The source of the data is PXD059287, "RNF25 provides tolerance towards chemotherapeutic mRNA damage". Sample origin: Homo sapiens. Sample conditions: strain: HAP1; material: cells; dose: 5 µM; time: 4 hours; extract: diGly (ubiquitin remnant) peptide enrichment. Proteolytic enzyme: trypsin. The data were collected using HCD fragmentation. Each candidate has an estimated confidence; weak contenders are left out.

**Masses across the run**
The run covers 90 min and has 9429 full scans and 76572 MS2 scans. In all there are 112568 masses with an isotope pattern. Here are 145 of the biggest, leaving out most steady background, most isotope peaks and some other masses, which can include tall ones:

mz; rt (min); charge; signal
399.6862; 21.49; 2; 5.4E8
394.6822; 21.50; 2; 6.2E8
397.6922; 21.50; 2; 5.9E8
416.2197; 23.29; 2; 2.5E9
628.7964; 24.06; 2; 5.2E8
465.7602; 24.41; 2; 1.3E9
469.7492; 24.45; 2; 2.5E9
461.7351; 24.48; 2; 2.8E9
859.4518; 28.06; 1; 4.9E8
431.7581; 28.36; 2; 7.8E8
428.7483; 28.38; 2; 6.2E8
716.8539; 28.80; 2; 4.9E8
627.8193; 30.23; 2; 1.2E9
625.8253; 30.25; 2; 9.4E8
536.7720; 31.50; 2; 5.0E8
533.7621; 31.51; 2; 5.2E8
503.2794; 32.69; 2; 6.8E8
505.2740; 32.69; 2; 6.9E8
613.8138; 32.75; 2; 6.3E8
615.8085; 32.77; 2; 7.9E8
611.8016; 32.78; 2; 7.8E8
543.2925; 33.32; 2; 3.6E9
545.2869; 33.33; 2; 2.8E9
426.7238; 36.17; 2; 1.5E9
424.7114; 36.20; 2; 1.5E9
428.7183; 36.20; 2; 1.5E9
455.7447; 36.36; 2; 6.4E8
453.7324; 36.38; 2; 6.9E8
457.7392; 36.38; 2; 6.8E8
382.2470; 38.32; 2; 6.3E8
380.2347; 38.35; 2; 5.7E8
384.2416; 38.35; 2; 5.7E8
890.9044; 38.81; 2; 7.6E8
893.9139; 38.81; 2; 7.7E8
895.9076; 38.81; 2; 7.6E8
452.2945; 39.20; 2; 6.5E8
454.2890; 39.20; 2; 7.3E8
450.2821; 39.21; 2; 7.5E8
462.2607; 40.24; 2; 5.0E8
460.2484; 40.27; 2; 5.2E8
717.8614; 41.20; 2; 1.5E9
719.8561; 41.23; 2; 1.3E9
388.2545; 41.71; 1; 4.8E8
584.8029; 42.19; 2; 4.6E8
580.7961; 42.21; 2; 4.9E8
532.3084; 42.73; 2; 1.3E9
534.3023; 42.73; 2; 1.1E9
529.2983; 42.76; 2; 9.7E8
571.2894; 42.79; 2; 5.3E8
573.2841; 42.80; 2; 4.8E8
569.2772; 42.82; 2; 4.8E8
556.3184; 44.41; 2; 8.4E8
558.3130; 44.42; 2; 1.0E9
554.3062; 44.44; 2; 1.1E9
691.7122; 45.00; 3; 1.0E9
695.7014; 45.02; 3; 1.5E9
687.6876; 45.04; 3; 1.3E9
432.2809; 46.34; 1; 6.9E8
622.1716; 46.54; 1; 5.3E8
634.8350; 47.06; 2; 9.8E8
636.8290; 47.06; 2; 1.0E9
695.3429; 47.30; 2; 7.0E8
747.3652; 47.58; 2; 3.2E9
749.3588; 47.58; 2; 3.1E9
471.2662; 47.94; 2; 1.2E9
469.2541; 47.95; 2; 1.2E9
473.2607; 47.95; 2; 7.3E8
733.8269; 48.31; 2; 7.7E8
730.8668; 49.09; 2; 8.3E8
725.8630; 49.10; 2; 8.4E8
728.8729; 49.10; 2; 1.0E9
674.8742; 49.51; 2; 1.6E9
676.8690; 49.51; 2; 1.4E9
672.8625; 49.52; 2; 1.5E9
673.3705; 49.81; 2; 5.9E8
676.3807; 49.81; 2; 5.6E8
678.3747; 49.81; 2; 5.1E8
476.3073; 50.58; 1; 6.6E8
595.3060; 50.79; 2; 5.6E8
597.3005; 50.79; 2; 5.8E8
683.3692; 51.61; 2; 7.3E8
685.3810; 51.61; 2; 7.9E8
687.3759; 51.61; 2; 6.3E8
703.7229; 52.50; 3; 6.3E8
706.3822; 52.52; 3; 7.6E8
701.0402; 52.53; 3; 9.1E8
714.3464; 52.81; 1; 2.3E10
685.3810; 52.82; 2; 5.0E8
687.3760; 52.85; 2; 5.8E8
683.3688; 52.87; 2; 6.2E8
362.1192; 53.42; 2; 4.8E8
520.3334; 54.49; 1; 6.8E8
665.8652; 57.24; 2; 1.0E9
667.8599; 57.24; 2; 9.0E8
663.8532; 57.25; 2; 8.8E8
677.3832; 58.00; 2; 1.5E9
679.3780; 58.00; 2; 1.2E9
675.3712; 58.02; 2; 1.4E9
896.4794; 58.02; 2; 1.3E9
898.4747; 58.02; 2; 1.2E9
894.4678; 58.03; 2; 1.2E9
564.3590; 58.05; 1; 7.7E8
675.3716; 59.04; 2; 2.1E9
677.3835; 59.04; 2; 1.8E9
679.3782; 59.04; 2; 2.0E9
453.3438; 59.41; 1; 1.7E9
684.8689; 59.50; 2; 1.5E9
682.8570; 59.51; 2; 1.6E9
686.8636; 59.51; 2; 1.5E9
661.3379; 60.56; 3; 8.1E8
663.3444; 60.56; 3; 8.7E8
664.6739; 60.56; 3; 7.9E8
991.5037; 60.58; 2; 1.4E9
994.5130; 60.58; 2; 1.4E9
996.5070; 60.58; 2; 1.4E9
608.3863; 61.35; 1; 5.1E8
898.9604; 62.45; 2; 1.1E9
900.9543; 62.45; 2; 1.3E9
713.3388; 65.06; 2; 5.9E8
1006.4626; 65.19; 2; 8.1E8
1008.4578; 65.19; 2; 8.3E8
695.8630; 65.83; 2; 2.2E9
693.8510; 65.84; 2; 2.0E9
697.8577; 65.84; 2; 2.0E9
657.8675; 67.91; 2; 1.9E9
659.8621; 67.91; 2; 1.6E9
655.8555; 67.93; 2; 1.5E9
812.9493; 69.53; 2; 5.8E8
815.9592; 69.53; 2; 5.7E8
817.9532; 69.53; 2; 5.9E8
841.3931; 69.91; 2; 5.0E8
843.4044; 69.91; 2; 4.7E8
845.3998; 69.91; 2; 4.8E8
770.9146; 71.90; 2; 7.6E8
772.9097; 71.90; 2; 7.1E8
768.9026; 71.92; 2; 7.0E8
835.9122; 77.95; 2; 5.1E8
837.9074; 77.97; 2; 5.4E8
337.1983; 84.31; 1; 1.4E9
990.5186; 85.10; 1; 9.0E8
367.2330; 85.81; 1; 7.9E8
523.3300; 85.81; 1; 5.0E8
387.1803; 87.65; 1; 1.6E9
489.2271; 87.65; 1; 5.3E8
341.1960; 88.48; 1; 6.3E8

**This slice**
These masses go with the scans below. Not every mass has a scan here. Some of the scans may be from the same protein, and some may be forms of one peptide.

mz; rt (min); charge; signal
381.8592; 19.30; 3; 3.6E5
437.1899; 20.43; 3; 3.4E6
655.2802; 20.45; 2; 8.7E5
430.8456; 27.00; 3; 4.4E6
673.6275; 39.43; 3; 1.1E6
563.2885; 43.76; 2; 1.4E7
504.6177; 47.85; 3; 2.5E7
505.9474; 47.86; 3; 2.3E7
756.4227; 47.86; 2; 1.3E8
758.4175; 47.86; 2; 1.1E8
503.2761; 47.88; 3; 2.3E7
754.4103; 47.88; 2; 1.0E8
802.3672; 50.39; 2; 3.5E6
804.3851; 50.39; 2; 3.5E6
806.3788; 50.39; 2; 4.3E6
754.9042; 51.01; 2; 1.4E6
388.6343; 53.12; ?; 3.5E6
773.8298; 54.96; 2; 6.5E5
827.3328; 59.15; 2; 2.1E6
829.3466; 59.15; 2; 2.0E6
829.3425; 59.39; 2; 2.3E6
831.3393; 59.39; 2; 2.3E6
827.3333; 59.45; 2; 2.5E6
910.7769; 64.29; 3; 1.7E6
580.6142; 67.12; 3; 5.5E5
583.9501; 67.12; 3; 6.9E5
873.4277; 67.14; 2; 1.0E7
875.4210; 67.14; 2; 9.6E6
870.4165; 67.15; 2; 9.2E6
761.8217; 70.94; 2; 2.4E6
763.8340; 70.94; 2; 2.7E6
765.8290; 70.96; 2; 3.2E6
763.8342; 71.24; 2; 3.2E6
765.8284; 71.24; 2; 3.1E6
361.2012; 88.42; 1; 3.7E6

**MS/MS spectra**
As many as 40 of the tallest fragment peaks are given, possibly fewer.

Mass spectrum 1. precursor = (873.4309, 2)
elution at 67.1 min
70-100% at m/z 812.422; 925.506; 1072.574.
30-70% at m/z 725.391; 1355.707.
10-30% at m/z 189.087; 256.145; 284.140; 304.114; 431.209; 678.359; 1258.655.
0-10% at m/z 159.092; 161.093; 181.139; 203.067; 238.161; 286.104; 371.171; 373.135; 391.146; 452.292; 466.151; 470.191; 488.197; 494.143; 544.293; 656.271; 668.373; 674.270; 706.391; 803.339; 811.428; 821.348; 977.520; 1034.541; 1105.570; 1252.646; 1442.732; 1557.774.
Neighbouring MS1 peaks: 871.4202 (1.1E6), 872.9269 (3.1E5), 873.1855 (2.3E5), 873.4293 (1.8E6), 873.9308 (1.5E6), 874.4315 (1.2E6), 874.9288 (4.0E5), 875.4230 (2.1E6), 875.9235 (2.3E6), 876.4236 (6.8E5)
Peptide call: TSDSPWFLSGSETLGR[+6.0201], firm
From: E3 ubiquitin-protein ligase UBR5 (UBR5, O95071)
Fragment annotation:
mz,ion
159.09,immonium W
161.09,a2
181.14,y1
189.09,b2
203.07,internal-SD
238.16,y2
256.15,internal-PW-CO
284.14,internal-PW
286.10,b3-H2O
304.11,b3
371.17,internal-SPW
373.14,b4-H2O
391.15,b4
431.21,internal-PWF
452.29,y4
470.19,b5-H2O
488.20,b5
544.29,internal-PWFL
656.27,b6-H2O
668.37,y6
678.36,y12++
725.39,y7
803.34,b7-H2O
812.42,y8
821.35,b7
925.51,y9
1072.57,y10
1258.66,y11
1355.71,y12
1442.73,y13
1557.77,y14

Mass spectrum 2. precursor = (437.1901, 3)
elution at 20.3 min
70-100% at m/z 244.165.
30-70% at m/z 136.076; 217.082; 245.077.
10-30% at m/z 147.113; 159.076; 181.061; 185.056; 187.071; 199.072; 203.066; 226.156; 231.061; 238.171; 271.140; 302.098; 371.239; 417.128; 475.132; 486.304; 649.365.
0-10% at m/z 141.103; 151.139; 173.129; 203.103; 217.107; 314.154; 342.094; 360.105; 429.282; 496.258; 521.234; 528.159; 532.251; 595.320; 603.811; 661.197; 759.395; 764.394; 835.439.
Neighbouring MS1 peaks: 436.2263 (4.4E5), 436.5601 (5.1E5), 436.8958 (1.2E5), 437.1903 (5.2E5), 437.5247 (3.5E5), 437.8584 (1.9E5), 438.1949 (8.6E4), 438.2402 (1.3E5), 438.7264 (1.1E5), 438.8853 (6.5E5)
Peptide call: DEDDADYK[+114.0429]PK, firm
From: DNA topoisomerase 1 (TOP1, P11387)
Fragment annotation:
mz,ion
136.08,immonium Y
147.11,y1
159.08,internal-DA-CO
187.07,internal-DA
203.07,internal-DD-CO
217.08,a2
226.16,y2-H2O
231.06,internal-DD
244.17,y2
245.08,b2
302.10,internal-DDA
342.09,b3-H2O
360.11,b3
417.13,internal-DDAD
475.13,b4
486.30,y3
521.23,internal-DYK[+114.0429]
528.16,b5-H2O
649.37,y4
661.20,b6
764.39,y5
835.44,y6

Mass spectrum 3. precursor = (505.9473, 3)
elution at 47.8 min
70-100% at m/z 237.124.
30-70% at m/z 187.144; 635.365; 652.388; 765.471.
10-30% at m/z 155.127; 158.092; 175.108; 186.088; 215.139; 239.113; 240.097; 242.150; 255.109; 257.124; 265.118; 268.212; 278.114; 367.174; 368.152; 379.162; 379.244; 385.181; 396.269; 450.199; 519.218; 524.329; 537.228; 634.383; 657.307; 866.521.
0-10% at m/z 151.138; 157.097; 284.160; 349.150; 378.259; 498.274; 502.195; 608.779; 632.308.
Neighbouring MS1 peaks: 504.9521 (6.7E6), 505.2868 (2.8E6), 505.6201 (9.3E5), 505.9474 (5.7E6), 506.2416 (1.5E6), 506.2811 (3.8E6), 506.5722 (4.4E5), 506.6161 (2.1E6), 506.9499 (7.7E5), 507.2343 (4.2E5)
Peptide call: TYNASITLQQQLK[+8.0142], firm
From: DNA topoisomerase 1 (TOP1, P11387)
Fragment annotation:
mz,ion
155.13,y1
158.09,internal-NA-CO
186.09,internal-NA
187.14,internal-IT-CO
215.14,internal-IT
237.12,a2
242.15,internal-LQ
257.12,internal-QQ
265.12,b2
268.21,y2
278.11,internal-YN
349.15,internal-YNA
378.26,y3-H2O
379.16,b3
379.24,y3-NH3
385.18,internal-QQQ
396.27,y3
450.20,b4
519.22,b5-H2O
524.33,y4
537.23,b5
632.31,b6-H2O
635.37,y5-NH3
652.39,y5
765.47,y6
866.52,y7

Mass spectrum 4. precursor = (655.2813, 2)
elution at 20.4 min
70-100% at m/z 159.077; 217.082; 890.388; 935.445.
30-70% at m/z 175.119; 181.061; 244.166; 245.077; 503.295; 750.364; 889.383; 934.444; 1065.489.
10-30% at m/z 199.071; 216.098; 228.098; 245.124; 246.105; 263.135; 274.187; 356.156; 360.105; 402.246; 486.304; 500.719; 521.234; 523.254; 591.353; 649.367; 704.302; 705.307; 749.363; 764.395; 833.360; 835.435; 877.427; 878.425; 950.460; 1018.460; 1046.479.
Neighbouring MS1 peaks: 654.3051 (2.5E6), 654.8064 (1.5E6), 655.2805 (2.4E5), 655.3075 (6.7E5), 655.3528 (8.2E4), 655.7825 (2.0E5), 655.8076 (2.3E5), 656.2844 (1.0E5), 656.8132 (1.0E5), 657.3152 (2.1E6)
Same neutral mass as scan 2, at another charge and at about the same time. Recurring here: scan 2's b2, b3, y2, y3, y4, y5 and y6.
Peptide call: DEDDADYK[+114.0429]PK, firm
From: DNA topoisomerase 1 (TOP1, P11387)
Fragment annotation:
mz,ion
217.08,a2
244.17,y2
245.08,b2
360.11,b3
486.30,y3
521.23,internal-DYK[+114.0429]
649.37,y4
764.40,y5
835.44,y6
950.46,y7
1065.49,y8

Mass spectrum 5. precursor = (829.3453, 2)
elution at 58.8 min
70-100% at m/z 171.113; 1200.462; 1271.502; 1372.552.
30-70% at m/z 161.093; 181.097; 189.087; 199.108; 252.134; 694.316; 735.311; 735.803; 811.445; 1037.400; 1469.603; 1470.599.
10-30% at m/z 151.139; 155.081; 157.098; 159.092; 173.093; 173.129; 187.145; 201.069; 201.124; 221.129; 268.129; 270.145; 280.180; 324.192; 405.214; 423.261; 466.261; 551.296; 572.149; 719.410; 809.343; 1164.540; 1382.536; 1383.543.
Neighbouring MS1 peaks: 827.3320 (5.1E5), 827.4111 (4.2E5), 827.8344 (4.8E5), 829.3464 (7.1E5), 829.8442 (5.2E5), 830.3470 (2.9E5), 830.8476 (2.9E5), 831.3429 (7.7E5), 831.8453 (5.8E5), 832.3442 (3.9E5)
Peptide call: TSPTAYC[+125.0477]DC[+125.0477]WEK[+4.0251], good
From: E3 ubiquitin-protein ligase UBR5 (UBR5, O95071)
Fragment annotation:
mz,ion
151.14,y1
155.08,internal-TA-H2O
159.09,immonium W
161.09,a2
171.11,internal-PT-CO
173.09,internal-TA
181.10,internal-PT-H2O
189.09,b2
199.11,internal-PT
252.13,internal-PTA-H2O
268.13,b3-H2O
270.15,internal-PTA
280.18,y2
466.26,y3
572.15,internal-C[+125.0477]DC[+125.0477]
694.32,y4
735.31,y10++
809.34,y5
1037.40,y6
1200.46,y7
1271.50,y8
1372.55,y9
1469.60,y10
1470.60,y10 13C

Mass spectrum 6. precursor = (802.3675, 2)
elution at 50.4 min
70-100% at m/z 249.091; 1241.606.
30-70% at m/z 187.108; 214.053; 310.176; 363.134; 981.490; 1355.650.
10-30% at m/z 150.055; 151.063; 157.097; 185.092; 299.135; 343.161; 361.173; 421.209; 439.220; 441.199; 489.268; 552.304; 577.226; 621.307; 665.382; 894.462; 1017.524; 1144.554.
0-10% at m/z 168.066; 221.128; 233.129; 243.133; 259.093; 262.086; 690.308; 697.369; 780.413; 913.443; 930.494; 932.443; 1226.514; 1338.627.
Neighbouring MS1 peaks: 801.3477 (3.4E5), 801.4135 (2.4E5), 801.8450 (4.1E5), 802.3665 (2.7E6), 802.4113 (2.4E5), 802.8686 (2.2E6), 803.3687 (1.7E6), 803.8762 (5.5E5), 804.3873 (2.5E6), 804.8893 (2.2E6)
Peptide call: TM[+15.9949]NPYSNDILEYK, firm
From: Centrosomal protein of 41 kDa (CEP41, Q9BYV8)
Fragment annotation:
mz,ion
185.09,b2-CH4SO
243.13,internal-LE
249.09,b2
262.09,internal-M[+15.9949]N
299.14,b3-CH4SO
310.18,y2
343.16,internal-NDI
363.13,b3
421.21,y3-H2O
439.22,y3
552.30,y4
577.23,internal-PYSND
621.31,y10++
665.38,y5
690.31,internal-PYSNDI
780.41,y6
894.46,y7
981.49,y8
1144.55,y9
1241.61,y10
1338.63,y11-NH3
1355.65,y11

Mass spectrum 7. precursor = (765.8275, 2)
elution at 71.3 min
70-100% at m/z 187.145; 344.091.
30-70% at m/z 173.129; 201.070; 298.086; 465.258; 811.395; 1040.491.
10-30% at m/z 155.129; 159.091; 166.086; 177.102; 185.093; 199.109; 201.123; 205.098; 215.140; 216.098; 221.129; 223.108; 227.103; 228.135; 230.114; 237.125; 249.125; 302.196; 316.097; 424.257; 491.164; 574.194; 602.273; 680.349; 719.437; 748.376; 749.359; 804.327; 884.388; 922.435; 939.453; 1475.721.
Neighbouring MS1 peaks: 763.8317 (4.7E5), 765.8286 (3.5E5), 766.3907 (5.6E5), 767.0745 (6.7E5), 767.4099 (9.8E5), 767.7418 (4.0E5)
Peptide call: C[+125.0477]DFTQMSQYFK[+8.0142], good
From: DNA topoisomerase 1 (TOP1, P11387)
Fragment annotation:
mz,ion
155.13,y1
201.07,a1
216.10,internal-SQ
221.13,internal-FT-CO
230.11,internal-TQ
249.13,internal-FT
302.20,y2
316.10,a2
344.09,b2
465.26,y3
491.16,b3
574.19,b4-H2O
680.35,y5
811.40,y6
922.44,y7-NH3
939.45,y7
1040.49,y8

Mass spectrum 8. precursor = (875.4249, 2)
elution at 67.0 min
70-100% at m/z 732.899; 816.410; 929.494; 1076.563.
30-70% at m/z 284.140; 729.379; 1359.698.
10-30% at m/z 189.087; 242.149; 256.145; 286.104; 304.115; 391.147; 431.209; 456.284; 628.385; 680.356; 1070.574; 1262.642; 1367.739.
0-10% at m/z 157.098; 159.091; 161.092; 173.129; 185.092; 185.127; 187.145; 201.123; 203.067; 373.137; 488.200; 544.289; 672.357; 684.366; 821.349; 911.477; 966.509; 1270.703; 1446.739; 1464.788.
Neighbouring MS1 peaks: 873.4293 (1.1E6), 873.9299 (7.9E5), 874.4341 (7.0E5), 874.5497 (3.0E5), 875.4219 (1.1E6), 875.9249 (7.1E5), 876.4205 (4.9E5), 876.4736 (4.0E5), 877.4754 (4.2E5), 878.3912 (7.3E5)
Compared with scan 1, the neutral mass is about 3.99 Da heavier. Recurring here: scan 1's b2, b3, b4, b5 and b7. Shifted by that mass: scan 1's y1 to 185.13, y2 to 242.15, y4 to 456.28, y6 to 672.36, y7 to 729.38.
Peptide call: TSDSPWFLSGSETLGR[+10.0083], firm
From: E3 ubiquitin-protein ligase UBR5 (UBR5, O95071)
Fragment annotation:
mz,ion
157.10,internal-SP-CO
159.09,immonium W
161.09,a2
173.13,internal-LS-CO
185.09,internal-SP
185.13,y1
189.09,b2
201.12,internal-LS
203.07,internal-SD
242.15,y2
256.15,internal-PW-CO
284.14,internal-PW
286.10,b3-H2O
304.12,b3
373.14,b4-H2O
391.15,b4
431.21,internal-PWF
456.28,y4
488.20,b5
544.29,internal-PWFL
672.36,y6
680.36,y12++
729.38,y7
816.41,y8
821.35,b7
911.48,y9-H2O
929.49,y9
1076.56,y10
1262.64,y11
1359.70,y12
1446.74,y13

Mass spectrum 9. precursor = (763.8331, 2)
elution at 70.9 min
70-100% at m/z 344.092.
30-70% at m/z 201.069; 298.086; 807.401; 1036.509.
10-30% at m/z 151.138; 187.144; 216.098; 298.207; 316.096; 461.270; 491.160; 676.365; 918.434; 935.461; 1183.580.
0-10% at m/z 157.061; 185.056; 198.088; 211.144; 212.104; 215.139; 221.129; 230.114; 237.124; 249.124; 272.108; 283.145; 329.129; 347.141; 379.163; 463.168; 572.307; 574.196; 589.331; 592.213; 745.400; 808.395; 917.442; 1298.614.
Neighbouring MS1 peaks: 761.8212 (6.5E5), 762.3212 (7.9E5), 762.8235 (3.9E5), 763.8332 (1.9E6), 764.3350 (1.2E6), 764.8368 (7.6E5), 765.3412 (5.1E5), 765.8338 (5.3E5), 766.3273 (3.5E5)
Relative to scan 7, the neutral mass is about 3.99 Da lighter. Recurring here: that scan's b2 and b3. Shifted by that mass: scan 7's y1 to 151.14, y2 to 298.21, y3 to 461.27, y5 to 676.37, y6 to 807.40.
Peptide call: C[+125.0477]DFTQMSQYFK[+4.0251], good
From: DNA topoisomerase 1 (TOP1, P11387)
Fragment annotation:
mz,ion
151.14,y1
198.09,internal-SQ-H2O
201.07,a1
212.10,internal-TQ-H2O
216.10,internal-SQ
221.13,internal-FT-CO
230.11,internal-TQ
249.12,internal-FT
298.21,y2
316.10,a2
329.13,internal-QMS-H2O
344.09,b2
347.14,internal-QMS
379.16,internal-SQY
461.27,y3
463.17,a3
491.16,b3
572.31,y4-NH3
574.20,b4-H2O
589.33,y4
592.21,b4
676.37,y5
807.40,y6
917.44,y7-H2O
918.43,y7-NH3
935.46,y7
1036.51,y8
1183.58,y9
1298.61,y10

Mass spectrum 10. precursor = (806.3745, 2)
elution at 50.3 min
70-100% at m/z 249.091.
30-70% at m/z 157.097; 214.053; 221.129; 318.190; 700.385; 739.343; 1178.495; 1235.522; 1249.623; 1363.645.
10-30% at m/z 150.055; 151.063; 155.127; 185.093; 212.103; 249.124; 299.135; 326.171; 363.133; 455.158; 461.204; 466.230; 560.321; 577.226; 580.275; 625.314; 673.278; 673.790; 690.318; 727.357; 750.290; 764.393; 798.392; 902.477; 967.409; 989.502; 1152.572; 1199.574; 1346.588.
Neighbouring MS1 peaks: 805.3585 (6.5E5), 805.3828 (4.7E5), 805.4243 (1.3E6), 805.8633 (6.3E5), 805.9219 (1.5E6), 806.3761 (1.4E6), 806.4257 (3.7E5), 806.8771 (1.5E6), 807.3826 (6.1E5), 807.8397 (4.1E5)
Against scan 6, the neutral mass is about 8.01 Da heavier. Recurring here: that scan's b2 and b3. Moved by the same mass: scan 6's y2 to 318.19, y4 to 560.32, y7 to 902.48, y8 to 989.50, y9 to 1152.57.
Peptide call: TM[+15.9949]NPYSNDILEYK[+8.0142], firm
From: Centrosomal protein of 41 kDa (CEP41, Q9BYV8)
Fragment annotation:
mz,ion
155.13,y1
185.09,b2-CH4SO
249.09,b2
299.14,b3-CH4SO
318.19,y2
363.13,b3
560.32,y4
577.23,internal-PYSND
625.31,y10++
902.48,y7
989.50,y8
1152.57,y9
1249.62,y10

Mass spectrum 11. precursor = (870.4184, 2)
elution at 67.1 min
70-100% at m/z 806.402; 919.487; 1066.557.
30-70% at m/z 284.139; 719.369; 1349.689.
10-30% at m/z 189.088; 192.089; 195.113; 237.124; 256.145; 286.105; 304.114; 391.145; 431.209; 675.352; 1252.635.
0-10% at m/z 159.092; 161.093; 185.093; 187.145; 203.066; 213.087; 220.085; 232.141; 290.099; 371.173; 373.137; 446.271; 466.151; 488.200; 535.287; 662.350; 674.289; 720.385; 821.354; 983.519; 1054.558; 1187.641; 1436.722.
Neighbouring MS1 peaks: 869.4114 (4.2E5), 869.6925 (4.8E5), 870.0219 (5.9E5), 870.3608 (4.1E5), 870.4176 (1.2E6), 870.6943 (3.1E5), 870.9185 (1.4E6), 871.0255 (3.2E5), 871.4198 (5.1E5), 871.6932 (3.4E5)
Relative to scan 1, the neutral mass is about 6.02 Da lighter. The peaks in common include that scan's b2, b3, b4, b5 and b7. Moved by the same mass: scan 1's y2 to 232.14, y4 to 446.27, y6 to 662.35, y7 to 719.37, y8 to 806.40.
Peptide call: TSDSPWFLSGSETLGR, firm
From: E3 ubiquitin-protein ligase UBR5 (UBR5, O95071)
Fragment annotation:
mz,ion
159.09,immonium W
161.09,a2
185.09,internal-SP
189.09,b2
203.07,internal-SD
232.14,y2
256.15,internal-PW-CO
284.14,internal-PW
286.11,b3-H2O
290.10,internal-SDS
304.11,b3
371.17,internal-SPW
373.14,b4-H2O
391.15,b4
431.21,internal-PWF
446.27,y4
488.20,b5
662.35,y6
675.35,y12++
719.37,y7
806.40,y8
821.35,b7
919.49,y9
1066.56,y10
1252.64,y11
1349.69,y12
1436.72,y13

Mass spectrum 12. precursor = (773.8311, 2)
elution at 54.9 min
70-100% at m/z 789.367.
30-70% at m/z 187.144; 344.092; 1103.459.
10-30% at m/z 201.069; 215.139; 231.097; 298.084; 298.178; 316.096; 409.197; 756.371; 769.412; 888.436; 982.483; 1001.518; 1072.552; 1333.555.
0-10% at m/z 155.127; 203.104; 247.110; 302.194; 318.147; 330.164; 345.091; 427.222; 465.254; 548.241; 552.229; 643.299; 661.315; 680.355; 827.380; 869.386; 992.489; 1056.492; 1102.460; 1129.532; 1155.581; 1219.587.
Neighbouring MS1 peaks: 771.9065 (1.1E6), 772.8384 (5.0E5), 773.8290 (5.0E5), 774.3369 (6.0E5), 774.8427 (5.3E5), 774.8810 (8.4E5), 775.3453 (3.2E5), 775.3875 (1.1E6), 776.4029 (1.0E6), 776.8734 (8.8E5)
Relative to scan 7, the neutral mass is about 16.01 Da heavier. Shared peaks include that scan's b2, y1, y2, y3 and y5. Moved by the same mass: that scan's y8 to 1056.49.
Peptide call: C[+125.0477]DFTQM[+15.9949]SQYFK[+8.0142], good
From: DNA topoisomerase 1 (TOP1, P11387)
Fragment annotation:
mz,ion
155.13,y1
201.07,a1
302.19,y2
316.10,a2
344.09,b2
465.25,y3
680.36,y5
827.38,y6
992.49,y8-CH4SO
1056.49,y8

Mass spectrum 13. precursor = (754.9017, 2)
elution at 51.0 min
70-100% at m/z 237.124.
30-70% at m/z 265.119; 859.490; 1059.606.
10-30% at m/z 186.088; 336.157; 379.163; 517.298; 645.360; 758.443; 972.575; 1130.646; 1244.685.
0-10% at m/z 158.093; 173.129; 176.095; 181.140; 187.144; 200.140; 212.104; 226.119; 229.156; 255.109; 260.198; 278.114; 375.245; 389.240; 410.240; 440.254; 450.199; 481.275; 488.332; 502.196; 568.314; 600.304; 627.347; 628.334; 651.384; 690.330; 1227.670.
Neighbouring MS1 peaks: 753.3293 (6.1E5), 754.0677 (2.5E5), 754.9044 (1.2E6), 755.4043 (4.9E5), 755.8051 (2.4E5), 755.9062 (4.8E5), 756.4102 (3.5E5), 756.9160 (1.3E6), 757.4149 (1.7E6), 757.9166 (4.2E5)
Compared with scan 3, the neutral mass is about 7.03 Da lighter. Recurring here: scan 3's b2, b3 and b4. Moved by the same mass: scan 3's y3 to 389.24, y4 to 517.30, y5 to 645.36, y6 to 758.44, y7 to 859.49.
Peptide call: TYNASITLQQQ[+0.9840]LK, good; TYNASITLQQ[+0.9840]QLK, speculative
From: DNA topoisomerase 1 (TOP1, P11387)
Fragment annotation under the best match:
mz,ion
158.09,internal-NA-CO
186.09,internal-NA
237.12,a2
260.20,y2
265.12,b2
278.11,internal-YN
379.16,b3
389.24,y3
450.20,b4
517.30,y4
628.33,y5-NH3
645.36,y5
758.44,y6
859.49,y7
972.58,y8
1059.61,y9
1130.65,y10
1227.67,y11-NH3
1244.69,y11

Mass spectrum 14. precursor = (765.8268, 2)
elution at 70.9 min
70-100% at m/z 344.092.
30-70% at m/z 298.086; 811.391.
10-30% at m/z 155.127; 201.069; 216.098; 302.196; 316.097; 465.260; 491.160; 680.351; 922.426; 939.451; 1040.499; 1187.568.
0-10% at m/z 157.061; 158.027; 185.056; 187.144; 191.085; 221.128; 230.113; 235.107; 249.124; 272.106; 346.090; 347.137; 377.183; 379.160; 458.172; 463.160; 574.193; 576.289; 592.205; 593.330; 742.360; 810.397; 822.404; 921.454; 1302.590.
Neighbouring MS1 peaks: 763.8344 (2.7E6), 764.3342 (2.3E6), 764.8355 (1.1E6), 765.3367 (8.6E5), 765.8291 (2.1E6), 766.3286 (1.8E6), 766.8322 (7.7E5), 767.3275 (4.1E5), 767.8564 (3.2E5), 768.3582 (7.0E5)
The same precursor as scan 7 and at about the same time. Shared peaks include that scan's b3, y1, y2, y3, y5, y6, y7 and y8.
Peptide call: C[+125.0477]DFTQMSQYFK[+8.0142], good
From: DNA topoisomerase 1 (TOP1, P11387)
Fragment annotation:
mz,ion
155.13,y1
201.07,a1
216.10,internal-SQ
221.13,internal-FT-CO
230.11,internal-TQ
249.12,internal-FT
302.20,y2
316.10,a2
344.09,b2
347.14,internal-QMS
377.18,internal-FTQ
379.16,internal-SQY
465.26,y3
491.16,b3
574.19,b4-H2O
576.29,y4-NH3
592.21,b4
680.35,y5
811.39,y6
922.43,y7-NH3
939.45,y7
1040.50,y8
1187.57,y9
1302.59,y10

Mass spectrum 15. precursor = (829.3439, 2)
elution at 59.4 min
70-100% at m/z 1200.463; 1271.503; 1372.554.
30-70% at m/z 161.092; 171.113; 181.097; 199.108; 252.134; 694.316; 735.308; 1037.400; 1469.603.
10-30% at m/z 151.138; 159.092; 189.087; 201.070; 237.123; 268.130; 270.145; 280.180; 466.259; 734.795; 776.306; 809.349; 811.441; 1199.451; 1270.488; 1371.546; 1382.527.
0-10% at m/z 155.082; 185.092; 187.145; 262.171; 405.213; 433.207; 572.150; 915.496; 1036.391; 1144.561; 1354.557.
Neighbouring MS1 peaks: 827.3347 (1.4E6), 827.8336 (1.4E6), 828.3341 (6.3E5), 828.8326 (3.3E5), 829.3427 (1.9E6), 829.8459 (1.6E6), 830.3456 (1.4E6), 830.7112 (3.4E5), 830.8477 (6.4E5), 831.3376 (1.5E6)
Same precursor as scan 5. Shared peaks include scan 5's y4, y5, y6, y7, y8, y9, y10 and y10++.
Peptide call: TSPTAYC[+125.0477]DC[+125.0477]WEK[+4.0251], good
From: E3 ubiquitin-protein ligase UBR5 (UBR5, O95071)
Fragment annotation:
mz,ion
151.14,y1
159.09,immonium W
161.09,a2
171.11,internal-PT-CO
181.10,internal-PT-H2O
185.09,internal-SP
189.09,b2
199.11,internal-PT
252.13,internal-PTA-H2O
262.17,y2-H2O
268.13,b3-H2O
270.15,internal-PTA
280.18,y2
433.21,internal-PTAY
466.26,y3
572.15,internal-C[+125.0477]DC[+125.0477]
694.32,y4
735.31,y10++
809.35,y5
1037.40,y6
1200.46,y7
1271.50,y8
1372.55,y9
1469.60,y10

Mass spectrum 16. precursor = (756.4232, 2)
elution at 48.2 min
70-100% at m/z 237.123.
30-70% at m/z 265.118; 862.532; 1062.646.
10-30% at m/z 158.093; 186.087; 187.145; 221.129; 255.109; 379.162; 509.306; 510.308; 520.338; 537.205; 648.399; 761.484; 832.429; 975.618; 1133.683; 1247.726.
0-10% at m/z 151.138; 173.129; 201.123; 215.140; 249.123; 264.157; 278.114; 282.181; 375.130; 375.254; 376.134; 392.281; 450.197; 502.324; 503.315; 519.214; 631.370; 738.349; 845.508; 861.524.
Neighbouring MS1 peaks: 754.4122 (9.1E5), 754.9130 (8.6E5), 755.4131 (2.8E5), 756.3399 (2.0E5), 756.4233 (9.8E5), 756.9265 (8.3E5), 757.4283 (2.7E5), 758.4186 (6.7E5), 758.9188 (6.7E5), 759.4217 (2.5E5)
Compared with scan 13, this peptide measures about 3.04 Da heavier. Shared peaks include scan 13's b2, b3 and b4. Shifted by that mass: that scan's y3 to 392.28, y4 to 520.34, y5 to 648.40, y6 to 761.48, y7 to 862.53.
Peptide call: TYNASITLQQQLK[+4.0251], firm
From: DNA topoisomerase 1 (TOP1, P11387)
Fragment annotation:
mz,ion
151.14,y1
158.09,internal-NA-CO
173.13,internal-SI-CO
186.09,internal-NA
187.15,internal-IT-CO
201.12,internal-SI
215.14,internal-IT
237.12,a2
265.12,b2
278.11,internal-YN
375.25,y3-NH3
379.16,b3
392.28,y3
450.20,b4
503.32,y4-NH3
520.34,y4
631.37,y5-NH3
648.40,y5
761.48,y6
845.51,y7-NH3
862.53,y7
975.62,y8
1062.65,y9
1133.68,y10
1247.73,y11

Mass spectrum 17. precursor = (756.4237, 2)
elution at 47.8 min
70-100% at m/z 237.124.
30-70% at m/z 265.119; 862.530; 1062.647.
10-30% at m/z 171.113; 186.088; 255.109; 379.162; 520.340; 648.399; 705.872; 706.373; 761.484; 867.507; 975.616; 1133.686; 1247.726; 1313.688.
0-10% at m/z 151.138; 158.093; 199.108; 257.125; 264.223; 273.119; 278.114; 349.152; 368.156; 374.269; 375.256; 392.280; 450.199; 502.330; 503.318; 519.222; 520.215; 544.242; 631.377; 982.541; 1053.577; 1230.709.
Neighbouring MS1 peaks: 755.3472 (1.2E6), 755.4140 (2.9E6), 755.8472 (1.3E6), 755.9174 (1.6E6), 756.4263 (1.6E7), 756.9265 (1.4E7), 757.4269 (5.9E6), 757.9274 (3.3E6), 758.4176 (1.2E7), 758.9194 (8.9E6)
Same precursor as scan 16 and at about the same time. Shared peaks include scan 16's y4, y5, y6, y7, y8, y9, y10 and y11.
Peptide call: TYNASITLQQQLK[+4.0251], firm
From: DNA topoisomerase 1 (TOP1, P11387)
Fragment annotation:
mz,ion
151.14,y1
158.09,internal-NA-CO
186.09,internal-NA
237.12,a2
255.11,internal-NAS-H2O
257.13,internal-QQ
264.22,y2
265.12,b2
273.12,internal-NAS
278.11,internal-YN
349.15,internal-YNA
374.27,y3-H2O
375.26,y3-NH3
379.16,b3
392.28,y3
450.20,b4
502.33,y4-H2O
503.32,y4-NH3
519.22,b5-H2O
520.34,y4
631.38,y5-NH3
648.40,y5
761.48,y6
862.53,y7
975.62,y8
1062.65,y9
1133.69,y10
1230.71,y11-NH3
1247.73,y11

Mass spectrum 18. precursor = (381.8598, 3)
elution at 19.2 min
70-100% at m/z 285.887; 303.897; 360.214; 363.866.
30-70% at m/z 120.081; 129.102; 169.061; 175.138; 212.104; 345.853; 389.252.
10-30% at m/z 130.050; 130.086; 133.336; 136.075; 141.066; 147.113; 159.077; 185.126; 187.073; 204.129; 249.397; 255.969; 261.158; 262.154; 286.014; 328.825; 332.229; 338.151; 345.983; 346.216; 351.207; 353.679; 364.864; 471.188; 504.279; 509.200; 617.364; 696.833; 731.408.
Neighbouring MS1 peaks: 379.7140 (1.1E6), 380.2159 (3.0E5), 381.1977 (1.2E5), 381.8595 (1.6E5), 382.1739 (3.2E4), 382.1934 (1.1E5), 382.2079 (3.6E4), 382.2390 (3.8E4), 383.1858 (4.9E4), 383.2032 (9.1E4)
Peptide call: EGEPNLDK[+114.0429]K, firm
From: E3 ubiquitin-protein ligase UBR5 (UBR5, O95071)
Fragment annotation:
mz,ion
129.10,y1-H2O
130.09,y1-NH3
147.11,y1
159.08,a2
169.06,b2-H2O
187.07,b2
389.25,y2
504.28,y3
509.20,b5-H2O
617.36,y4
731.41,y5

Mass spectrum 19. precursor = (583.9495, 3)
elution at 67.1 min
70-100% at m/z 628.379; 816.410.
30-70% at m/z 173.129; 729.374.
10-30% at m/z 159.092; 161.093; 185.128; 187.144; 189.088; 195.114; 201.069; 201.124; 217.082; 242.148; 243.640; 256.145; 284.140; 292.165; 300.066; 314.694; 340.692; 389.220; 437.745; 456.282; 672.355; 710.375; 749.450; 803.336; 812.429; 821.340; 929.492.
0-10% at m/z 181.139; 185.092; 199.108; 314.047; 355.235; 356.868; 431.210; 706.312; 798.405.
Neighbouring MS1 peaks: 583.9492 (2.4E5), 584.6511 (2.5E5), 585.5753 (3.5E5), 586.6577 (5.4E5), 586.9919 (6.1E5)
Same neutral mass as scan 8, in a different charge state and at about the same time. Recurring here: scan 8's b7, y1, y2, y4, y6, y7, y8 and y9.
Peptide call: TSDSPWFLSGSETLGR[+10.0083], firm
From: E3 ubiquitin-protein ligase UBR5 (UBR5, O95071)
Fragment annotation:
mz,ion
159.09,immonium W
161.09,a2
173.13,internal-LS-CO
185.09,internal-SP
185.13,y1
189.09,b2
201.12,internal-LS
217.08,internal-SE
242.15,y2
256.15,internal-PW-CO
284.14,internal-PW
355.24,y3
431.21,internal-PWF
456.28,y4
672.36,y6
729.37,y7
798.41,y8-H2O
803.34,b7-H2O
816.41,y8
821.34,b7
929.49,y9

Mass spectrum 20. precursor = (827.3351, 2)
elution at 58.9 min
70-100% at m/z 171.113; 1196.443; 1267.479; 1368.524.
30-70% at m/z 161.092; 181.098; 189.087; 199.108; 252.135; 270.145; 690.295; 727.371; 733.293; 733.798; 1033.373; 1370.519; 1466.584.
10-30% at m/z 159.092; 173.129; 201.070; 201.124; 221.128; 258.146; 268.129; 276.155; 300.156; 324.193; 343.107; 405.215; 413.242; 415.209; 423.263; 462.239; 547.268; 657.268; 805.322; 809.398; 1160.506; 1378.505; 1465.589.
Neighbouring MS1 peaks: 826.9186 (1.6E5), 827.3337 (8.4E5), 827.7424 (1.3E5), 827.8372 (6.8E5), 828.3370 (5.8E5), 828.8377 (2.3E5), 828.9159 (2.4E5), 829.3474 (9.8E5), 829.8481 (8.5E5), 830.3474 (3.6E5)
Relative to scan 15, the neutral mass is about 4.02 Da lighter. Shared peaks include that scan's b2. Shifted by that mass: that scan's y2 to 276.16, y3 to 462.24, y4 to 690.30, y5 to 805.32, y6 to 1033.37.
Peptide call: TSPTAYC[+125.0477]DC[+125.0477]WEK, good
From: E3 ubiquitin-protein ligase UBR5 (UBR5, O95071)
Fragment annotation:
mz,ion
159.09,immonium W
161.09,a2
171.11,internal-PT-CO
181.10,internal-PT-H2O
189.09,b2
199.11,internal-PT
252.14,internal-PTA-H2O
258.15,a3
268.13,b3-H2O
270.15,internal-PTA
276.16,y2
462.24,y3
690.30,y4
733.29,y10++
733.80,y10++ 13C
805.32,y5
1033.37,y6
1196.44,y7
1267.48,y8
1368.52,y9
1378.51,b10
1465.59,y10
1466.58,y10 13C

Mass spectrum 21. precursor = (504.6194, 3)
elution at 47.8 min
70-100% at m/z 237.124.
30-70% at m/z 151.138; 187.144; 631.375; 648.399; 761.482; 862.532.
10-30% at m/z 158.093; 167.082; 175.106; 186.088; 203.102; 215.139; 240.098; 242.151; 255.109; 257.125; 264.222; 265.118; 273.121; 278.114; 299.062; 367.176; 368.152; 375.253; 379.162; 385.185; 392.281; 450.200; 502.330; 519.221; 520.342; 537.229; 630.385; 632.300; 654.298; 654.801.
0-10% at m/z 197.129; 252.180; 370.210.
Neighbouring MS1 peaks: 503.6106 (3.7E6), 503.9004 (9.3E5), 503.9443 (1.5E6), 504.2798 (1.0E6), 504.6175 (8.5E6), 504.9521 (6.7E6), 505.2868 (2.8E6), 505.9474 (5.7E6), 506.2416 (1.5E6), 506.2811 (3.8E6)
The same neutral mass as scan 17, at another charge and at about the same time. Recurring here: that scan's b4, y1, y2, y3, y4, y5, y6 and y7.
Peptide call: TYNASITLQQQLK[+4.0251], firm
From: DNA topoisomerase 1 (TOP1, P11387)
Fragment annotation:
mz,ion
151.14,y1
158.09,internal-NA-CO
186.09,internal-NA
187.14,internal-IT-CO
197.13,internal-IT-H2O
215.14,internal-IT
237.12,a2
242.15,internal-LQ
255.11,internal-NAS-H2O
257.13,internal-QQ
264.22,y2
265.12,b2
273.12,internal-NAS
278.11,internal-YN
370.21,internal-LQQ
375.25,y3-NH3
379.16,b3
385.19,internal-QQQ
392.28,y3
450.20,b4
502.33,y4-H2O
519.22,b5-H2O
520.34,y4
537.23,b5
631.38,y5-NH3
632.30,b6-H2O
648.40,y5
761.48,y6
862.53,y7

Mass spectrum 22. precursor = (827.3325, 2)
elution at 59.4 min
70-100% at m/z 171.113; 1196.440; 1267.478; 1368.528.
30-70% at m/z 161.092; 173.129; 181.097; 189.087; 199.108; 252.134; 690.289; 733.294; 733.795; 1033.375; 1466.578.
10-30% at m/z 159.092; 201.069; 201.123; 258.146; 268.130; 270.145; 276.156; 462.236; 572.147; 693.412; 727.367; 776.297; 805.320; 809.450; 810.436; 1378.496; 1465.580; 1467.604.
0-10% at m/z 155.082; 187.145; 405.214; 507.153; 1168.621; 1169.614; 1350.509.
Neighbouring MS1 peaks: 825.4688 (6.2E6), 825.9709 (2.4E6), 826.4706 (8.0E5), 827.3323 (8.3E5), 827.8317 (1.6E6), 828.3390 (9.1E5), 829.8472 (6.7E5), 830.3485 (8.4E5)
The same precursor as scan 20. Recurring here: scan 20's y4, y5, y6, y7, y8, y9, y10 and y10++.
Peptide call: TSPTAYC[+125.0477]DC[+125.0477]WEK, good
From: E3 ubiquitin-protein ligase UBR5 (UBR5, O95071)
Fragment annotation:
mz,ion
159.09,immonium W
161.09,a2
171.11,internal-PT-CO
181.10,internal-PT-H2O
189.09,b2
199.11,internal-PT
252.13,internal-PTA-H2O
258.15,a3
268.13,b3-H2O
270.15,internal-PTA
276.16,y2
462.24,y3
507.15,internal-YC[+125.0477]D
572.15,internal-C[+125.0477]DC[+125.0477]
690.29,y4
733.29,y10++
733.80,y10++ 13C
776.30,internal-PTAYC[+125.0477]D
805.32,y5
1033.38,y6
1196.44,y7
1267.48,y8
1350.51,y9-H2O
1368.53,y9
1465.58,y10
1466.58,y10 13C

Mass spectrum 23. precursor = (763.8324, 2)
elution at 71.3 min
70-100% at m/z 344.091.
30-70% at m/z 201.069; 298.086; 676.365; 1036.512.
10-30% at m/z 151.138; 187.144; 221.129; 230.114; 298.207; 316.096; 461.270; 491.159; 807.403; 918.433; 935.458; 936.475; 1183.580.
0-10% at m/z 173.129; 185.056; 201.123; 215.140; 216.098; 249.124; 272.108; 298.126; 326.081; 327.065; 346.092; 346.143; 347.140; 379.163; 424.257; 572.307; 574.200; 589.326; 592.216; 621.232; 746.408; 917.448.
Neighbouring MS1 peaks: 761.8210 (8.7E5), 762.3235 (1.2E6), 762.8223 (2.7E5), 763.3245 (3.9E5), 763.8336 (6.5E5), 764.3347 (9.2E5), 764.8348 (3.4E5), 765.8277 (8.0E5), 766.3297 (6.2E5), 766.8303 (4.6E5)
The same precursor as scan 9 and at about the same time. Shared peaks include that scan's y2, y3, y4, y5, y6, y7, y8 and y9.
Peptide call: C[+125.0477]DFTQMSQYFK[+4.0251], good
From: DNA topoisomerase 1 (TOP1, P11387)
Fragment annotation:
mz,ion
151.14,y1
201.07,a1
216.10,internal-SQ
221.13,internal-FT-CO
230.11,internal-TQ
249.12,internal-FT
298.21,y2
316.10,a2
326.08,b2-H2O
344.09,b2
347.14,internal-QMS
379.16,internal-SQY
461.27,y3
491.16,b3
572.31,y4-NH3
574.20,b4-H2O
589.33,y4
592.22,b4
676.37,y5
807.40,y6
917.45,y7-H2O
918.43,y7-NH3
935.46,y7
1036.51,y8
1183.58,y9

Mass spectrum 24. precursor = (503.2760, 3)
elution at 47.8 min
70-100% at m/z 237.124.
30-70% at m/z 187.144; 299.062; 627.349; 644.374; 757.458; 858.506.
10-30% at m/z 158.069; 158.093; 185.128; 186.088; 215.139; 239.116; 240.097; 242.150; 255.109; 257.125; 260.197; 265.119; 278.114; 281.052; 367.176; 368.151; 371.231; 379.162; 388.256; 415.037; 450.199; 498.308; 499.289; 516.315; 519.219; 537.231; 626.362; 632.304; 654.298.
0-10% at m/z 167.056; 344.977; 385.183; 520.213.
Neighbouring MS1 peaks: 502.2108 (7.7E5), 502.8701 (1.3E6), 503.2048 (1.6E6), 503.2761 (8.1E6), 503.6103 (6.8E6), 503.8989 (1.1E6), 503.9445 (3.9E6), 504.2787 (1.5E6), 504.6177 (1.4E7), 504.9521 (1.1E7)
Against scan 13, the neutral mass is about 0.98 Da lighter. Recurring here: scan 13's b2, b3, b4 and y2. Moved by the same mass: that scan's y3 to 388.26, y4 to 516.32, y5 to 644.37, y6 to 757.46, y7 to 858.51.
Peptide call: TYNASITLQQQLK, firm
From: DNA topoisomerase 1 (TOP1, P11387)
Fragment annotation:
mz,ion
158.09,internal-NA-CO
186.09,internal-NA
187.14,internal-IT-CO
215.14,internal-IT
237.12,a2
242.15,internal-LQ
257.13,internal-QQ
260.20,y2
265.12,b2
278.11,internal-YN
371.23,y3-NH3
379.16,b3
385.18,internal-QQQ
388.26,y3
450.20,b4
499.29,y4-NH3
516.32,y4
519.22,b5-H2O
537.23,b5
627.35,y5-NH3
632.30,b6-H2O
644.37,y5
757.46,y6
858.51,y7

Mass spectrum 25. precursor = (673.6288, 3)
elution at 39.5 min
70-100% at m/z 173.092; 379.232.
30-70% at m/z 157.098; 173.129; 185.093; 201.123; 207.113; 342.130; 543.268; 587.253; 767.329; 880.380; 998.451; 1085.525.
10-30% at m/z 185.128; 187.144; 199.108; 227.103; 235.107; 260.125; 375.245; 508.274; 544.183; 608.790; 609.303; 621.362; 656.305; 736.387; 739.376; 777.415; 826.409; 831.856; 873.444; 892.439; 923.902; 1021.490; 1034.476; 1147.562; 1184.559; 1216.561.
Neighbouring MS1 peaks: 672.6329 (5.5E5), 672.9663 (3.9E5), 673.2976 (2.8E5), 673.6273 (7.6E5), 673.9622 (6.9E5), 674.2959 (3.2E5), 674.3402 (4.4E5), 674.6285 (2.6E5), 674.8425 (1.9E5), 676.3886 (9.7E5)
Peptide call: TASPEDSDMPDHDLEPPR[+10.0083], firm
From: E3 ubiquitin-protein ligase UBR5 (UBR5, O95071)
Fragment annotation:
mz,ion
157.10,internal-SP-CO
173.09,b2
185.09,internal-SP
185.13,y1
199.11,internal-PE-CO
227.10,internal-PE
260.13,b3
342.13,internal-PED
379.23,y3
508.27,y4
543.27,y9++
587.25,y15+++
608.79,y10++
621.36,y5
736.39,y6
767.33,y13++
831.86,y14++
873.44,y7
880.38,y15++
923.90,y16++
1085.53,y9
1216.56,y10

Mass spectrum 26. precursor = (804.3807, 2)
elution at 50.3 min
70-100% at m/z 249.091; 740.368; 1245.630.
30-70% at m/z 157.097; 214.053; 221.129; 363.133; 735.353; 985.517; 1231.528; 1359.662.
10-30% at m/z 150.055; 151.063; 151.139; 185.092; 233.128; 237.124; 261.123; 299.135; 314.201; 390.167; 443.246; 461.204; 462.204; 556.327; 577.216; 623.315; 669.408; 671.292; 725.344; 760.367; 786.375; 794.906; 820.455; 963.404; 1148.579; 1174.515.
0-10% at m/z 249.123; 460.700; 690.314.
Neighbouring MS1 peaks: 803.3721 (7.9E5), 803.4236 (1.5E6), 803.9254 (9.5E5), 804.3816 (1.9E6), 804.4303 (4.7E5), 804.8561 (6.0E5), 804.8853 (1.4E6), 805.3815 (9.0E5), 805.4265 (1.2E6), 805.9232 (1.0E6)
Against scan 6, the neutral mass is about 4.03 Da heavier. The peaks in common include scan 6's b2 and b3. Shifted by that mass: that scan's y2 to 314.20, y3 to 443.25, y4 to 556.33, y5 to 669.41, y8 to 985.52.
Peptide call: TM[+15.9949]NPYSNDILEYK[+4.0251], firm
From: Centrosomal protein of 41 kDa (CEP41, Q9BYV8)
Fragment annotation:
mz,ion
151.14,y1
185.09,b2-CH4SO
233.13,internal-PY-CO
249.09,b2
261.12,internal-PY
299.14,b3-CH4SO
314.20,y2
363.13,b3
443.25,y3
556.33,y4
623.32,y10++
669.41,y5
690.31,internal-PYSNDI
985.52,y8
1148.58,y9
1245.63,y10
1359.66,y11

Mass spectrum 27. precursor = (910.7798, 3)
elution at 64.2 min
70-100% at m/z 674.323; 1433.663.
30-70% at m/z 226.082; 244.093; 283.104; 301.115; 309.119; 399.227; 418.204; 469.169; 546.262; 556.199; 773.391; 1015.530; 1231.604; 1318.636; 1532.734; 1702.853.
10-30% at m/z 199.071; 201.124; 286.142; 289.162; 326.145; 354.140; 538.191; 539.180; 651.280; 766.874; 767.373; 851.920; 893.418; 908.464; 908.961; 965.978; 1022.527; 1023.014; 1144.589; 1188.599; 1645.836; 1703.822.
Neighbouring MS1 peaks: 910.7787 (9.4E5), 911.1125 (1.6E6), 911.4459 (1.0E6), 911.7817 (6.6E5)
Peptide call: ENGADSILDLGLVDSSEK[+114.0429]VQQENR, firm
From: E3 ubiquitin-protein ligase UBR5 (UBR5, O95071)
Fragment annotation:
mz,ion
201.12,internal-SI
226.08,b2-H2O
244.09,b2
283.10,b3-H2O
286.14,internal-DLG
289.16,y2
301.12,b3
354.14,b4-H2O
399.23,internal-LDLG
418.20,y3
469.17,b5-H2O
546.26,y4
556.20,b6-H2O
674.32,y5
766.87,y12++
767.37,y12++ 13C
773.39,y6
851.92,y14++
908.46,y15++
908.96,y15++ 13C
965.98,y16++
1015.53,y7
1022.53,y17++
1231.60,y9
1318.64,y10
1433.66,y11
1532.73,y12
1702.85,y14

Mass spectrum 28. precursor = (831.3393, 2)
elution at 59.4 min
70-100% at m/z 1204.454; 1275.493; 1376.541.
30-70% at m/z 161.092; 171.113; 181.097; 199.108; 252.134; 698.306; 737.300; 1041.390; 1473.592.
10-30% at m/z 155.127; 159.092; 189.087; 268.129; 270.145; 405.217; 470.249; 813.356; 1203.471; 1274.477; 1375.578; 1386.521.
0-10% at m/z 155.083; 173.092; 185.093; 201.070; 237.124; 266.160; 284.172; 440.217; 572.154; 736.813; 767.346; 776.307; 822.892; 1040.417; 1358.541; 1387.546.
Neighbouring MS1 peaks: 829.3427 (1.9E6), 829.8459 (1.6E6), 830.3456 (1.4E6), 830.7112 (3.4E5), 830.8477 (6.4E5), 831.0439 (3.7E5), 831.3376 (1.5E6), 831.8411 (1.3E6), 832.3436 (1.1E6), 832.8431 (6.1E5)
Compared with scan 20, the neutral mass is about 8.01 Da heavier. The peaks in common include that scan's b2. Moved by the same mass: that scan's y2 to 284.17, y3 to 470.25, y4 to 698.31, y6 to 1041.39, y7 to 1204.45.
Peptide call: TSPTAYC[+125.0477]DC[+125.0477]WEK[+8.0142], good
From: E3 ubiquitin-protein ligase UBR5 (UBR5, O95071)
Fragment annotation:
mz,ion
155.08,internal-TA-H2O
155.13,y1
159.09,immonium W
161.09,a2
171.11,internal-PT-CO
173.09,internal-TA
181.10,internal-PT-H2O
185.09,internal-SP
189.09,b2
199.11,internal-PT
252.13,internal-PTA-H2O
266.16,y2-H2O
268.13,b3-H2O
270.15,internal-PTA
284.17,y2
440.22,b5-H2O
470.25,y3
698.31,y4
737.30,y10++
1041.39,y6
1204.45,y7
1275.49,y8
1376.54,y9
1473.59,y10

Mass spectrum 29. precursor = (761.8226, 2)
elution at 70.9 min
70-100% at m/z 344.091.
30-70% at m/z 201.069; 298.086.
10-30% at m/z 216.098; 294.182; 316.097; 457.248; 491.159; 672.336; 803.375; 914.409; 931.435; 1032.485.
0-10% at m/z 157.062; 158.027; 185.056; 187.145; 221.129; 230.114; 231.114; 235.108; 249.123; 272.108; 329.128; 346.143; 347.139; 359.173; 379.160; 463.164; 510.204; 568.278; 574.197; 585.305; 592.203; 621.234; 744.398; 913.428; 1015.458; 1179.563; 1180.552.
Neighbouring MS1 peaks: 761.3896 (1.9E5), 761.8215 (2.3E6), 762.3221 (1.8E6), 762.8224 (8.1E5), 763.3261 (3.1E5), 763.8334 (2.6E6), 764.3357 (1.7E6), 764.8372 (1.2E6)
Compared with scan 23, the neutral mass is about 4.02 Da lighter. Recurring here: that scan's b2, b3 and b4. Moved by the same mass: scan 23's y2 to 294.18, y3 to 457.25, y4 to 585.31, y5 to 672.34, y6 to 803.38.
Peptide call: C[+125.0477]DFTQMSQYFK, good
From: DNA topoisomerase 1 (TOP1, P11387)
Fragment annotation:
mz,ion
201.07,a1
216.10,internal-SQ
221.13,internal-FT-CO
230.11,internal-TQ
231.11,internal-FT-H2O
249.12,internal-FT
294.18,y2
316.10,a2
329.13,internal-QMS-H2O
344.09,b2
347.14,internal-QMS
379.16,internal-SQY
457.25,y3
463.16,a3
491.16,b3
510.20,internal-MSQY
568.28,y4-NH3
574.20,b4-H2O
585.31,y4
592.20,b4
672.34,y5
803.38,y6
913.43,y7-H2O
914.41,y7-NH3
931.44,y7
1015.46,y8-NH3
1032.49,y8
1179.56,y9

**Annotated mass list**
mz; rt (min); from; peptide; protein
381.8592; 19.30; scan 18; EGEPNLDK[+114.0429]K; UBR5
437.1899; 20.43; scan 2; DEDDADYK[+114.0429]PK; TOP1
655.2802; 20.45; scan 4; DEDDADYK[+114.0429]PK; TOP1
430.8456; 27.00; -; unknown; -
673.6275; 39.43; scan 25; TASPEDSDMPDHDLEPPR[+10.0083]; UBR5
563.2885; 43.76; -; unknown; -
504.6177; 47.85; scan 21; TYNASITLQQQLK[+4.0251]; TOP1
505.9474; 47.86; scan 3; TYNASITLQQQLK[+8.0142]; TOP1
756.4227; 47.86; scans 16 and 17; TYNASITLQQQLK[+4.0251]; TOP1
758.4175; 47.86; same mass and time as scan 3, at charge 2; TYNASITLQQQLK[+8.0142]; TOP1
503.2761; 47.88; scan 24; TYNASITLQQQLK; TOP1
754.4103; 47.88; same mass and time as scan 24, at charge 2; TYNASITLQQQLK; TOP1
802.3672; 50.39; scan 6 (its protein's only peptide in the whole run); TM[+15.9949]NPYSNDILEYK; CEP41 (rests on one peptide)
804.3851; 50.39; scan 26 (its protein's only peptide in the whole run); TM[+15.9949]NPYSNDILEYK[+4.0251]; CEP41 (rests on one peptide)
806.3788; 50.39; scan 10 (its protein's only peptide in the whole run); TM[+15.9949]NPYSNDILEYK[+8.0142]; CEP41 (rests on one peptide)
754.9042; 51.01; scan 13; TYNASITLQQQ[+0.9840]LK (site uncertain); TOP1
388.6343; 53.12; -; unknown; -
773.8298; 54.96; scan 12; C[+125.0477]DFTQM[+15.9949]SQYFK[+8.0142]; TOP1
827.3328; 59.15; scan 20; TSPTAYC[+125.0477]DC[+125.0477]WEK; UBR5
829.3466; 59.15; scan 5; TSPTAYC[+125.0477]DC[+125.0477]WEK[+4.0251]; UBR5
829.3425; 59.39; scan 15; TSPTAYC[+125.0477]DC[+125.0477]WEK[+4.0251]; UBR5
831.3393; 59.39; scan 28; TSPTAYC[+125.0477]DC[+125.0477]WEK[+8.0142]; UBR5
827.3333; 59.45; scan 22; TSPTAYC[+125.0477]DC[+125.0477]WEK; UBR5
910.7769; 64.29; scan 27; ENGADSILDLGLVDSSEK[+114.0429]VQQENR; UBR5
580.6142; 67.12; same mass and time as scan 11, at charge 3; TSDSPWFLSGSETLGR; UBR5
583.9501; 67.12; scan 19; TSDSPWFLSGSETLGR[+10.0083]; UBR5
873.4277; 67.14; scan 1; TSDSPWFLSGSETLGR[+6.0201]; UBR5
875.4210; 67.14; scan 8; TSDSPWFLSGSETLGR[+10.0083]; UBR5
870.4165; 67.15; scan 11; TSDSPWFLSGSETLGR; UBR5
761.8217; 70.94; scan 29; C[+125.0477]DFTQMSQYFK; TOP1
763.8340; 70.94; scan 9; C[+125.0477]DFTQMSQYFK[+4.0251]; TOP1
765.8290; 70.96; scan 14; C[+125.0477]DFTQMSQYFK[+8.0142]; TOP1
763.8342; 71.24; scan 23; C[+125.0477]DFTQMSQYFK[+4.0251]; TOP1
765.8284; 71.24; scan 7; C[+125.0477]DFTQMSQYFK[+8.0142]; TOP1
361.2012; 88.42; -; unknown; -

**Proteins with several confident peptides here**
- Scans 1, 5, 8, 11, 15, 18, 19, 20, 22, 25, 27 and 28: 5 peptides of E3 ubiquitin-protein ligase UBR5 (UBR5, O95071). These scans cover residues 107-122, 338-346, 1226-1237, 1306-1323 and 2455-2478 of its 2799 residues.
- Scans 2, 3, 4, 7, 9, 12, 13, 14, 16, 17, 21, 23, 24 and 29: 3 peptides of DNA topoisomerase 1 (TOP1, P11387). These scans cover residues 141-150, 300-310 and 591-603 of its 765 residues.